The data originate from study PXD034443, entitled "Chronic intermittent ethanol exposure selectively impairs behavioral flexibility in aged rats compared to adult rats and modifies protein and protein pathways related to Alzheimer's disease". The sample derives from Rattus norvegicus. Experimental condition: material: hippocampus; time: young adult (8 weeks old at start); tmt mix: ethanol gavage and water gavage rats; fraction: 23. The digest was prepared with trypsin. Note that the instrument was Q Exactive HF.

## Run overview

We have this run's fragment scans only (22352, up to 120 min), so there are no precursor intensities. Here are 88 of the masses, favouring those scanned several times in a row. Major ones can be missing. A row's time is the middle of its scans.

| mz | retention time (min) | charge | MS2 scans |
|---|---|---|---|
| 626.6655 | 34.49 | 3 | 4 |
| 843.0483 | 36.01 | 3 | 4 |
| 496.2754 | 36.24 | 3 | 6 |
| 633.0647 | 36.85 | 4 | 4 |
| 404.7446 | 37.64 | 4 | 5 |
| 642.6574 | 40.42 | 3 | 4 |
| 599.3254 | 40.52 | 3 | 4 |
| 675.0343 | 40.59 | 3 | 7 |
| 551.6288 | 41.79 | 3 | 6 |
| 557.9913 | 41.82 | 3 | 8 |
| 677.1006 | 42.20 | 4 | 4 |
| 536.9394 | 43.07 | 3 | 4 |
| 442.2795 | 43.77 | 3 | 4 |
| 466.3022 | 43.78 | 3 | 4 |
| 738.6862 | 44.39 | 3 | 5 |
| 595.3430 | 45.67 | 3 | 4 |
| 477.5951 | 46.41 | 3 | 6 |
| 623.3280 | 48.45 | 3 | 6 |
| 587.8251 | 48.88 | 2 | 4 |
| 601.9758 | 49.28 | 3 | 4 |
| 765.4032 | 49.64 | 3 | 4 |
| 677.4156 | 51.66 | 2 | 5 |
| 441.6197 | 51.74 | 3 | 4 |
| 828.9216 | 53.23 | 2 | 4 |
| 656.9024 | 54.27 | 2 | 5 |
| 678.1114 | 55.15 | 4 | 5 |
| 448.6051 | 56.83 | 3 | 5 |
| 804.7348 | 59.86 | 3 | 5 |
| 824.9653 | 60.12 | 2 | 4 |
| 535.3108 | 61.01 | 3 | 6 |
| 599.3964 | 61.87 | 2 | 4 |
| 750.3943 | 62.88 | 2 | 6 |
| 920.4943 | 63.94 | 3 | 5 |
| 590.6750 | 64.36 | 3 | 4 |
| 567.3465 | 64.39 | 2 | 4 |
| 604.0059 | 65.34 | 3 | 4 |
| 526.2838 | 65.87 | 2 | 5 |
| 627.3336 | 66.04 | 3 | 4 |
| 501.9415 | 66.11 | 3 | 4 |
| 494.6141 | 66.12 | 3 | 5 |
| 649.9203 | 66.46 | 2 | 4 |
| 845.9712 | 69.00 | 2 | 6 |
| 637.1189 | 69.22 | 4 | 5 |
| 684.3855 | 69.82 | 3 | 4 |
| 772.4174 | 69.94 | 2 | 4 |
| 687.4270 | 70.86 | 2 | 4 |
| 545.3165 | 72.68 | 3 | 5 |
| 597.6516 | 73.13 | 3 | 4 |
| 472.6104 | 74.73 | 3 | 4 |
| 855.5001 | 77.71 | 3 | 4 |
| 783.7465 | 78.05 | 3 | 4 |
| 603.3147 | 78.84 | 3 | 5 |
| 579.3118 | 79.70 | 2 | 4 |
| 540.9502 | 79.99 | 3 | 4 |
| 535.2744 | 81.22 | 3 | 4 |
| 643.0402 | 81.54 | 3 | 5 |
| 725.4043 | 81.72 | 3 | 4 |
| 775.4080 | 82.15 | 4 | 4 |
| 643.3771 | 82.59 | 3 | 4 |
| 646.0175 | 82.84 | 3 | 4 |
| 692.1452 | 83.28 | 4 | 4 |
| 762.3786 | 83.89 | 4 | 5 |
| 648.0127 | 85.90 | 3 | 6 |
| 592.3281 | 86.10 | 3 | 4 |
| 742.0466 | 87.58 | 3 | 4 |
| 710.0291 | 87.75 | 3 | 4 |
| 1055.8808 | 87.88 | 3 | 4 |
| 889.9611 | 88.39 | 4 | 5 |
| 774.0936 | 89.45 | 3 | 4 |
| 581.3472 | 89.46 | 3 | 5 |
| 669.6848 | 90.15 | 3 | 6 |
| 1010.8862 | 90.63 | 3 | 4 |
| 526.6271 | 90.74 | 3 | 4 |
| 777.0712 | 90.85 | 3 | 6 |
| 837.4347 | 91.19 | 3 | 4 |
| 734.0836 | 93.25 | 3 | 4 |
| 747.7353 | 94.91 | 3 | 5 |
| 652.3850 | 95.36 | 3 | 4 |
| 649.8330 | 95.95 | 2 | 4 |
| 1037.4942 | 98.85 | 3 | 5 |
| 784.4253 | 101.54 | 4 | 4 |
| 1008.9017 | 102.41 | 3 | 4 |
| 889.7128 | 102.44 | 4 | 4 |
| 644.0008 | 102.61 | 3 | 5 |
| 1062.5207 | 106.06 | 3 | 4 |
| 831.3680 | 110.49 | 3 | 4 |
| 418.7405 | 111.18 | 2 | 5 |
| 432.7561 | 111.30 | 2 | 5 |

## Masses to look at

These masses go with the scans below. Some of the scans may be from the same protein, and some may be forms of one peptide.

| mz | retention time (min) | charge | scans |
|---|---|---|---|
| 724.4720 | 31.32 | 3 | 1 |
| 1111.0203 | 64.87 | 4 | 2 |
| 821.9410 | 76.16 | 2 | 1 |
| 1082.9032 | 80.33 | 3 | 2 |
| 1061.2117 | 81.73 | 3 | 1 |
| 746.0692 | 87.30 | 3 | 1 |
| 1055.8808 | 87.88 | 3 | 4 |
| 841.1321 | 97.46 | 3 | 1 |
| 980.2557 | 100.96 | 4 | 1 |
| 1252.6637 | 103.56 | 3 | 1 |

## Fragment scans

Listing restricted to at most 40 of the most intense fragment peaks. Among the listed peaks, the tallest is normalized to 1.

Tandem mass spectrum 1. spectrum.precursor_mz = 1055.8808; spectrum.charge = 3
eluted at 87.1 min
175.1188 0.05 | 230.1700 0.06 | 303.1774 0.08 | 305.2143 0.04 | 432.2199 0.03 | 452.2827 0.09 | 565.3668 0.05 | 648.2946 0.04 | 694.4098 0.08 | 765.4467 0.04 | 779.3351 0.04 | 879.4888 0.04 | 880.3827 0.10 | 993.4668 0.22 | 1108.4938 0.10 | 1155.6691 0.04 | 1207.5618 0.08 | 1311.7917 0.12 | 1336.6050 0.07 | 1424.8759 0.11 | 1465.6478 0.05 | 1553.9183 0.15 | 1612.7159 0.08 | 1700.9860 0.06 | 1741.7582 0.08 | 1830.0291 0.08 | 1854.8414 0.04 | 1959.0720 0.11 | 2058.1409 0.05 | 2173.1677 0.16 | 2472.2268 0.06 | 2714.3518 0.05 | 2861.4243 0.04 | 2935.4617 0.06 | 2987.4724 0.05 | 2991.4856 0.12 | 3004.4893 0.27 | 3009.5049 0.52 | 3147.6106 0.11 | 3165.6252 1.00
ID: (+304.21)-FLEANK(+304.21)IEFEEVDITMSEEQR (prob. 99%)
From: SH3 domain binding glutamate-rich protein like 2 (Sh3bgrl2, A0ABK0LV52)
Marked peaks: 3165.6252: p+, 993.4668: y_8+, 2173.1677: b_13+, 1553.9183: b_8+, 1311.7917: b_6+, 1424.8759: b_7+, 1959.0720: b_11+, 880.3827: y_7+, 1108.4938: y_9+, 452.2827: b_1+, 1830.0291: b_10+, 1612.7159: y_13+, 694.4098: b_3+, 303.1774: y_2+, 1741.7582: y_14+, 1207.5618: y_10+, 1336.6050: y_11+, 1700.9860: b_9+, 2472.2268: y_18+, 175.1188: y_1+, 565.3668: b_2+, 2714.3518: y_20+, 1465.6478: y_12+, 2058.1409: b_12+, 648.2946: y_5+, 765.4467: b_4+, 779.3351: y_6+, 305.2143: intact tag, 879.4888: b_5+, 1854.8414: y_15+, 432.2199: y_3+

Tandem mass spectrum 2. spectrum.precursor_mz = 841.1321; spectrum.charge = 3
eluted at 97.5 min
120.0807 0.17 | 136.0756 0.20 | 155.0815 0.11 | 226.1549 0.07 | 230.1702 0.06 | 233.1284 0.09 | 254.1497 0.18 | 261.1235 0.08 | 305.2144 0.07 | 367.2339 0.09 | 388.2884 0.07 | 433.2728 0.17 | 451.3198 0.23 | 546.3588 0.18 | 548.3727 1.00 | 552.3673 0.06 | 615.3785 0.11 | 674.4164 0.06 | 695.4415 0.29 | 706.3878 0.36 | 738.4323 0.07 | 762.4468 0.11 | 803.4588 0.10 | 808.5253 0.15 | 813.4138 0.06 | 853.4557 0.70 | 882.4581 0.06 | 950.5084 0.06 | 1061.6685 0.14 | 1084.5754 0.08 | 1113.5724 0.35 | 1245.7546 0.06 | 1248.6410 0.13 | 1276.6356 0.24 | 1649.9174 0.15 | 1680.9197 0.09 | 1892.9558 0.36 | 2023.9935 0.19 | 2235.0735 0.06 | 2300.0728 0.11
ID: (+304.21)-QLC(+57.02)FPYYPSPGVLFPK(+304.21) (prob. 99%)
From: Heterochromatin protein 1-binding protein 3 (Hp1bp3, Q6P747)
Marked peaks: 548.3727: y_2+, 853.4557: b_4+, 706.3878: b_3+, 1113.5724: b_6+, 695.4415: y_3+, 1276.6356: b_7+, 451.3198: y_1+, 136.0756: immonium Y, 254.1497: int. PGV, 546.3588: b_2+, 120.0807: immonium F, 433.2728: b_1+, 808.5253: y_4+, 1061.6685: y_7+, 1248.6410: a_7+, 155.0815: int. PG, 233.1284: int. PY-CO, 367.2339: int. PGVL, 261.1235: int. PY, 305.2144: intact tag, 950.5084: b_5+, 1245.7546: y_9+

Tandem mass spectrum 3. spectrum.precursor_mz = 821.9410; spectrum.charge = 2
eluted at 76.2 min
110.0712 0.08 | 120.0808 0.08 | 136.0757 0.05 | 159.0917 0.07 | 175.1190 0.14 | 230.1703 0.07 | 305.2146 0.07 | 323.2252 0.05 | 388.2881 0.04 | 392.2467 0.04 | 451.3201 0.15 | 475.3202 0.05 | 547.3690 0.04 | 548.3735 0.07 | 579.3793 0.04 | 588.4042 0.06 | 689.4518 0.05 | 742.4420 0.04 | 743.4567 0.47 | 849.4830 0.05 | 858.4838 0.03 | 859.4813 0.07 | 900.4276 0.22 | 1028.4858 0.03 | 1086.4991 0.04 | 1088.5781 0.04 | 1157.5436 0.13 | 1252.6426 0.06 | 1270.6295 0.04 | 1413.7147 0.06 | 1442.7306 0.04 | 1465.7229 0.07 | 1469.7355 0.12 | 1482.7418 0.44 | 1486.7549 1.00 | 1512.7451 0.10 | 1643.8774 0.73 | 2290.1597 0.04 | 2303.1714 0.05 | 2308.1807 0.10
ID: (+304.21)-SYTEDWAIVVR (prob. 99%)
From: Dedicator of cytokinesis 7 (Dock7, A0A8I6ACL2)
Marked peaks: 743.4567: y_6+, 900.4276: b_5+, 175.1190: y_1+, 1157.5436: b_7+, 159.0917: immonium W, 305.2146: intact tag, 136.0757: immonium Y, 392.2467: b_1+, 1086.4991: b_6+, 1270.6295: b_8+, 1088.5781: y_9+, 858.4838: y_7+

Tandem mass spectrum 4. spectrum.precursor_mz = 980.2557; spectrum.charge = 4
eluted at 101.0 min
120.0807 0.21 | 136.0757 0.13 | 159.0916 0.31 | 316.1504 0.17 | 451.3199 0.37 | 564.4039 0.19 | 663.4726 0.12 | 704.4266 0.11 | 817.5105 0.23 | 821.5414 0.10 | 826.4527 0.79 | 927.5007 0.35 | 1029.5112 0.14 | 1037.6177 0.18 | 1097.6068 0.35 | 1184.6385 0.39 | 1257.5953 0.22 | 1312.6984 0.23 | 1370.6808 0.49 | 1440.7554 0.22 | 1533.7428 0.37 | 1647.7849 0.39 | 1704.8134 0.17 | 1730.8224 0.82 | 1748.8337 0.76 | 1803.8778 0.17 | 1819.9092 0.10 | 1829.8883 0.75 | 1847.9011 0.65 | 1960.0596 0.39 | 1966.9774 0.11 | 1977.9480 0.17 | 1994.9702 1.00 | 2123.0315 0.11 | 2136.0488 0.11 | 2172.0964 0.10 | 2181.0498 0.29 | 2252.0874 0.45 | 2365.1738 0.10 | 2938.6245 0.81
ID: (+304.21)-QADC(+57.02)HINNLYNTVFWALIQQSGLTPVQAQQR (prob. 99%)
From: Probable tRNA(His) guanylyltransferase (Thg1l, Q5M965)
Marked peaks: 1994.9702: b_14+, 1730.8224: b_12-H2O+, 826.4527: y_7+, 1748.8337: b_12+, 1829.8883: b_13-H2O+, 1847.9011: b_13+, 1370.6808: b_9+, 2252.0874: b_16+, 1184.6385: y_11+, 1647.7849: b_11+, 1533.7428: b_10+, 927.5007: y_8+, 1097.6068: y_10+, 159.0916: immonium W, 2181.0498: b_15+, 1312.6984: y_12+, 1440.7554: y_13+, 1257.5953: b_8+, 120.0807: immonium F, 1977.9480: b_14-NH3+, 1029.5112: b_6+, 136.0757: immonium Y, 1966.9774: a_14+, 2365.1738: b_17+, 1819.9092: a_13+

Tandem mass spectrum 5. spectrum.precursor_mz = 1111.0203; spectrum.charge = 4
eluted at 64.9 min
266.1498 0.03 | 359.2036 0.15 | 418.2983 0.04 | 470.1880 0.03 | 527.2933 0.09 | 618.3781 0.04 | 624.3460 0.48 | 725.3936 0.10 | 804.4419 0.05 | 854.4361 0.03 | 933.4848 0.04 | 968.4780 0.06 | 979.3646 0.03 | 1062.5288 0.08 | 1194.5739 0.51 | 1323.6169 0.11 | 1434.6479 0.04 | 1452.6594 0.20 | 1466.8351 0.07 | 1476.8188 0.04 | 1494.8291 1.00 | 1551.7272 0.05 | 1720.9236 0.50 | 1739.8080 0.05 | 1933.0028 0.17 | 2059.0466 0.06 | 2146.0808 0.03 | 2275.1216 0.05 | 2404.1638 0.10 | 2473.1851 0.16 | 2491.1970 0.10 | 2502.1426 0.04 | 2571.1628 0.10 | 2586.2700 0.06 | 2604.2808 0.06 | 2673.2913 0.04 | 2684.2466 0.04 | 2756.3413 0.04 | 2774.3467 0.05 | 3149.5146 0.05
ID: (+304.21)-LAEGEEEK(+304.21)PEPDGS(+79.97)SEESISTVEEPENETPPAPSR (prob. 70%); (+304.21)-LAEGEEEK(+304.21)PEPDGSS(+79.97)EESISTVEEPENETPPAPSR (prob. 25%)
The peaks do not settle the modification site.
From: Heterochromatin protein 1-binding protein 3 (Hp1bp3, Q6P747)
Marked peaks (first sequence): 1494.8291: b_8+, 1194.5739: y_11+, 1720.9236: b_10+, 624.3460: y_6+, 1452.6594: y_13+, 1933.0028: b_12+, 359.2036: y_3+, 1323.6169: y_12+, 2404.1638: b_17-H3PO4+, 2491.1970: b_18-H3PO4+, 2571.1628: b_18-H2O+, 725.3936: y_7+, 527.2933: y_5+, 1062.5288: b_7+, 1466.8351: a_8+, 2059.0466: b_14-H3PO4+, 968.4780: y_9+, 2604.2808: b_19-H3PO4+, 2275.1216: b_16-H3PO4+, 3149.5146: b_24-H3PO4+, 1551.7272: y_14+, 1739.8080: y_16+, 804.4419: b_5+, 618.3781: b_3+, 1476.8188: b_8-H2O+, 933.4848: b_6+, 2502.1426: b_17+, 418.2983: b_1+, 1434.6479: y_13-H2O+, 2684.2466: b_19-H2O+, 2146.0808: b_15-H3PO4+, 266.1498: int. PPA, 470.1880: int. EPEN, 854.4361: y_8+

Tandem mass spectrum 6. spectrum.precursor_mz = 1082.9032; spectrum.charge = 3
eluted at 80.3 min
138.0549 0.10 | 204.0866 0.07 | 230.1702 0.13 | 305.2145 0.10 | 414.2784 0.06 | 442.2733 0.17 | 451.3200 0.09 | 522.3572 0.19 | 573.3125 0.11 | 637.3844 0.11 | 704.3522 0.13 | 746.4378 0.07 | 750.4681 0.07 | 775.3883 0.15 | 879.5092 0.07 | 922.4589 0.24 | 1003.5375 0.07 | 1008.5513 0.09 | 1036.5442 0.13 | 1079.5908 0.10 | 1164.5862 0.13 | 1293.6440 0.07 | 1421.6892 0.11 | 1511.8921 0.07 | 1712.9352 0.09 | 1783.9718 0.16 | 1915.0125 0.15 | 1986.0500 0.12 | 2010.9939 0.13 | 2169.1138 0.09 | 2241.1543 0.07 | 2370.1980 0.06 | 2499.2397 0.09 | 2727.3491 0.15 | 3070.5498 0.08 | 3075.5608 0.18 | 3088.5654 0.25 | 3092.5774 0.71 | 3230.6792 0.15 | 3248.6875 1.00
ID: (+304.21)-HMMAFIEQEANEK(+304.21)AEEIDAK(+304.21) (prob. 99%)
From: V-type proton ATPase subunit E 1 (Atp6v1e1, Q6PCU2)
Marked peaks: 922.4589: b_5+, 522.3572: y_2+, 442.2733: b_1+, 775.3883: b_4+, 704.3522: b_3+, 1164.5862: b_7+, 573.3125: b_2+, 637.3844: y_3+, 1421.6892: b_9+, 305.2145: intact tag, 1079.5908: y_7+, 1008.5513: y_6+, 451.3200: y_1+, 750.4681: y_4+, 1511.8921: y_8+, 879.5092: y_5+, 414.2784: a_1+

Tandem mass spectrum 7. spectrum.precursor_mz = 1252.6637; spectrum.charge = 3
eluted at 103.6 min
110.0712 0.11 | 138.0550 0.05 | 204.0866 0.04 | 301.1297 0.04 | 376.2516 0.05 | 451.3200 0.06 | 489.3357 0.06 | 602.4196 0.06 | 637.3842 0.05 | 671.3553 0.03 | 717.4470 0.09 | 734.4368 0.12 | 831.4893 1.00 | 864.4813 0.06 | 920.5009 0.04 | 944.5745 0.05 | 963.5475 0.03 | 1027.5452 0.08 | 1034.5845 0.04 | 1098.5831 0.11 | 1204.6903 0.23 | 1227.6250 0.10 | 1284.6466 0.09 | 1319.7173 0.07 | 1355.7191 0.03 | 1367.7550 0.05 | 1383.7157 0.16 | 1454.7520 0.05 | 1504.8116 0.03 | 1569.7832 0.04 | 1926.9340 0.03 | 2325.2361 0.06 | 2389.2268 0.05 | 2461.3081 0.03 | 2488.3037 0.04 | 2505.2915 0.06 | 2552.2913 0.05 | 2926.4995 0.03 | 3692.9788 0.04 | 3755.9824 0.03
ID: (+304.21)-ALIDM(+15.99)YAEGVADLDEIVLHYPYIPPGEK(+304.21) (prob. 99%)
From: Glutathione S-transferase alpha-3 (Gsta3, P04904)
Marked peaks: 831.4893: y_5+, 1204.6903: y_8+, 1383.7157: b_10+, 734.4368: y_4+, 110.0712: immonium H, 1098.5831: b_7+, 1227.6250: b_8+, 1284.6466: b_9+, 717.4470: b_4+, 1027.5452: b_6+, 1319.7173: b_10-CH4SO+, 489.3357: b_2+, 602.4196: b_3+, 2325.2361: b_19-CH4SO+, 451.3200: y_1+, 864.4813: b_5+, 376.2516: b_1+, 1367.7550: y_9+, 2552.2913: b_20+, 1454.7520: b_11+, 944.5745: y_6+, 637.3842: y_3+, 2389.2268: b_19+, 2488.3037: b_20-CH4SO+, 301.1297: int. HY, 1034.5845: b_7-CH4SO+, 1569.7832: b_12+, 3755.9824: p+, 1926.9340: b_15+, 1504.8116: y_10+, 963.5475: b_6-CH4SO+, 1355.7191: a_10+

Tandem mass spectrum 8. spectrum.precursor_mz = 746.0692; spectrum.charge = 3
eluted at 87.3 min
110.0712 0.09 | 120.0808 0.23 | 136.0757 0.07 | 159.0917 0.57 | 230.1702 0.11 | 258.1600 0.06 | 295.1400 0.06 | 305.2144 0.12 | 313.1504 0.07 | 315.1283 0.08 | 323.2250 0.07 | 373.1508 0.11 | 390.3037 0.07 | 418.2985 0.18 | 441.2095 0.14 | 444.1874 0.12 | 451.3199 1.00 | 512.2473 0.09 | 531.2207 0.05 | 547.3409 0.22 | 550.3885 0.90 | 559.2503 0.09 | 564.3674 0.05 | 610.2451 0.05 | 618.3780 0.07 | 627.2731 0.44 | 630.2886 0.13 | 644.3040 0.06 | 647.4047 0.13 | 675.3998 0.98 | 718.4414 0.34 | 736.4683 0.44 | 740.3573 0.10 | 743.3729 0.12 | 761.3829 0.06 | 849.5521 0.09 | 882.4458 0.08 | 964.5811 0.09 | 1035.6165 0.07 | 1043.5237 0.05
ID: EGFGALSVPSQQADLWVK(+304.21) (prob. 90%)
From: Rab11 family-interacting protein 5 (Rab11fip5, A0A0G2K1W1)
Marked peaks: 451.3199: y_1+, 550.3885: y_2+, 159.0917: immonium W, 736.4683: y_3+, 627.2731: int. PSQQAD, 120.0808: immonium F, 441.2095: int. PSQQ, 444.1874: b_5-H2O+, 305.2144: intact tag, 743.3729: b_8-H2O+, 373.1508: b_4-H2O+, 964.5811: y_5+, 512.2473: int. PSQQA, 849.5521: y_4+, 315.1283: int. QAD, 1035.6165: y_6+, 313.1504: int. PSQ, 644.3040: b_7-H2O+, 295.1400: int. PSQ-H2O, 761.3829: b_8+

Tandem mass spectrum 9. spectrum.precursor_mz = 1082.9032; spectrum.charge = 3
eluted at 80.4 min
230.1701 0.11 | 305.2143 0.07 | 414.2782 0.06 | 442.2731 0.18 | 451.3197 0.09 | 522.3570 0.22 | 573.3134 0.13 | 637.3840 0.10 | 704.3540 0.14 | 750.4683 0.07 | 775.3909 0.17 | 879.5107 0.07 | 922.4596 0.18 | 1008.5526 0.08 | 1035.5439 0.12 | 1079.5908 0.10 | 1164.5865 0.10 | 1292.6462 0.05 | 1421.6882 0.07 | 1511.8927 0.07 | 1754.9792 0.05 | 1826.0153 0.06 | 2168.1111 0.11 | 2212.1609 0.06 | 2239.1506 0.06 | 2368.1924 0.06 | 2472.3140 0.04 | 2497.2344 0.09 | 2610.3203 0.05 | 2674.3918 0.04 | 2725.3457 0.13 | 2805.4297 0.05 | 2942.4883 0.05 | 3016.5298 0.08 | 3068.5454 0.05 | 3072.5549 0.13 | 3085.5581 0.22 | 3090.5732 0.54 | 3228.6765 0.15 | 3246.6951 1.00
Same precursor as scan 6 and at about the same time. Recurring here: scan 6's y_1+, y_2+, y_3+, y_4+, y_5+, y_6+, y_7+ and y_8+.
ID: (+304.21)-HMMAFIEQEANEK(+304.21)AEEIDAK(+304.21) (prob. 99%)
From: V-type proton ATPase subunit E 1 (Atp6v1e1, Q6PCU2)
Marked peaks: 3246.6951: p+, 522.3570: y_2+, 922.4596: b_5+, 442.2731: b_1+, 775.3909: b_4+, 704.3540: b_3+, 573.3134: b_2+, 2725.3457: b_18+, 1035.5439: b_6+, 2168.1111: b_13+, 637.3840: y_3+, 1079.5908: y_7+, 1164.5865: b_7+, 2497.2344: b_16+, 451.3197: y_1+, 1008.5526: y_6+, 1511.8927: y_8+, 1421.6882: b_9+, 305.2143: intact tag, 750.4683: y_4+, 879.5107: y_5+, 1826.0153: y_11+, 2368.1924: b_15+, 2239.1506: b_14+, 2212.1609: y_14+, 414.2782: a_1+, 1754.9792: y_10+, 2805.4297: y_19+, 1292.6462: b_8+, 2610.3203: b_17+, 2674.3918: y_18+, 2472.3140: y_16+

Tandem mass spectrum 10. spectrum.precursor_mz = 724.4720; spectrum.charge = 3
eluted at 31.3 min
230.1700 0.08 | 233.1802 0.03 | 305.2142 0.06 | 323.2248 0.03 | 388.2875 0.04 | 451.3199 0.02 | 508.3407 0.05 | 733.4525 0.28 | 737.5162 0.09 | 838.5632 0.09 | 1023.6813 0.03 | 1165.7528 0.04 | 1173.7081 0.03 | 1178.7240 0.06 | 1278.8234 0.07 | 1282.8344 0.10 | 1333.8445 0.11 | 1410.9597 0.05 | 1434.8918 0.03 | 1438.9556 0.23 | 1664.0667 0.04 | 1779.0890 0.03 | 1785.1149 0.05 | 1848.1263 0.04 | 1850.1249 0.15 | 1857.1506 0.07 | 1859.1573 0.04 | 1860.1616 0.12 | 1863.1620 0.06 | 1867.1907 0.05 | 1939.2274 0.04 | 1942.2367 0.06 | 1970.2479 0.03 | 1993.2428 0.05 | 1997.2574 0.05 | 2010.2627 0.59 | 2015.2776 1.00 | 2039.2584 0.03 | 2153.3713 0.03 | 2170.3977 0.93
ID: (+304.21)-K(+304.21)TPAK(+304.21)PQGK(+304.21) (prob. 99%)
From: Heterochromatin protein 1-binding protein 3 (Hp1bp3, Q6P747)
Marked peaks: 733.4525: y_4+, 1438.9556: b_5+, 1333.8445: y_7+, 737.5162: b_1+, 838.5632: b_2+, 305.2142: intact tag, 1410.9597: a_5+, 508.3407: y_2+, 1165.7528: y_5+, 1664.0667: b_7+, 1434.8918: y_8+, 451.3199: y_1+

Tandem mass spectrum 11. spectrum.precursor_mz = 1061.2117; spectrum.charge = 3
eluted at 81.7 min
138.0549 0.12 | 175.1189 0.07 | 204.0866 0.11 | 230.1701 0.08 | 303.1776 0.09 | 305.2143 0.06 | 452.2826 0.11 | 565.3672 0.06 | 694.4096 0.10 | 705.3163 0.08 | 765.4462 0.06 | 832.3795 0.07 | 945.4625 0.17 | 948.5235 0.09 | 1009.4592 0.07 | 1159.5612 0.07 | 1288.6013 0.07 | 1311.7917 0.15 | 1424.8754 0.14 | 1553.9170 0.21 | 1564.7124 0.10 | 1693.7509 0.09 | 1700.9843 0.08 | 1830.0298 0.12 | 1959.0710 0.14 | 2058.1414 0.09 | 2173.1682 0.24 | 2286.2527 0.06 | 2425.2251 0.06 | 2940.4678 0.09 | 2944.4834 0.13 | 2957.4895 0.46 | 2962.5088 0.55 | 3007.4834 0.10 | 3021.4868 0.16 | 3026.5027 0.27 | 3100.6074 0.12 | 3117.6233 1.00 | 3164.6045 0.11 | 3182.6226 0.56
Compared with scan 1, this peptide measures about 15.99 Da heavier. The peaks in common include that scan's b_8+, b_9+, b_10+, b_11+, b_12+, b_13+, y_1+ and y_2+. Shifted by that mass: scan 1's y_8+ to 1009.4592.
ID: (+304.21)-FLEANK(+304.21)IEFEEVDITM(+15.99)SEEQR (prob. 99%)
From: SH3 domain binding glutamate-rich protein like 2 (Sh3bgrl2, A0ABK0LV52)
Marked peaks: 2173.1682: b_13+, 1553.9170: b_8+, 945.4625: y_8-CH4SO+, 1311.7917: b_6+, 1959.0710: b_11+, 1424.8754: b_7+, 1830.0298: b_10+, 452.2826: b_1+, 1564.7124: y_13-CH4SO+, 694.4096: b_3+, 2058.1414: b_12+, 303.1776: y_2+, 1693.7509: y_14-CH4SO+, 1700.9843: b_9+, 832.3795: y_7-CH4SO+, 175.1189: y_1+, 1288.6013: y_11-CH4SO+, 1009.4592: y_8+, 1159.5612: y_10-CH4SO+, 305.2143: intact tag, 2286.2527: b_14+, 565.3672: b_2+, 765.4462: b_4+

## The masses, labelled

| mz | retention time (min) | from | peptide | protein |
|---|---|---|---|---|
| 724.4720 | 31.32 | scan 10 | (+304.21)-K(+304.21)TPAK(+304.21)PQGK(+304.21) | Hp1bp3 |
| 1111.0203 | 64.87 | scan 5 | (+304.21)-LAEGEEEK(+304.21)PEPDGS(+79.97)SEESISTVEEPENETPPAPSR (site uncertain) | Hp1bp3 |
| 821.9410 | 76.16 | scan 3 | (+304.21)-SYTEDWAIVVR | Dock7 |
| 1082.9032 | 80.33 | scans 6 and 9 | (+304.21)-HMMAFIEQEANEK(+304.21)AEEIDAK(+304.21) | Atp6v1e1 |
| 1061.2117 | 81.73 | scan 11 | (+304.21)-FLEANK(+304.21)IEFEEVDITM(+15.99)SEEQR | Sh3bgrl2 |
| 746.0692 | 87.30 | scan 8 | EGFGALSVPSQQADLWVK(+304.21) | Rab11fip5 |
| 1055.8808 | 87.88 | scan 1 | (+304.21)-FLEANK(+304.21)IEFEEVDITMSEEQR | Sh3bgrl2 |
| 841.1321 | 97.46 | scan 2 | (+304.21)-QLC(+57.02)FPYYPSPGVLFPK(+304.21) | Hp1bp3 |
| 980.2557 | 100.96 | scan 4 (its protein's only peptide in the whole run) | (+304.21)-QADC(+57.02)HINNLYNTVFWALIQQSGLTPVQAQQR | Thg1l (rests on one peptide) |
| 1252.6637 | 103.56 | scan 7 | (+304.21)-ALIDM(+15.99)YAEGVADLDEIVLHYPYIPPGEK(+304.21) | Gsta3 |

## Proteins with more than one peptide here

- Scans 2, 5 and 10: 3 peptides of Heterochromatin protein 1-binding protein 3 (Hp1bp3, Q6P747). These scans cover residues 57-91, 408-423 and 459-467 of its 553 residues.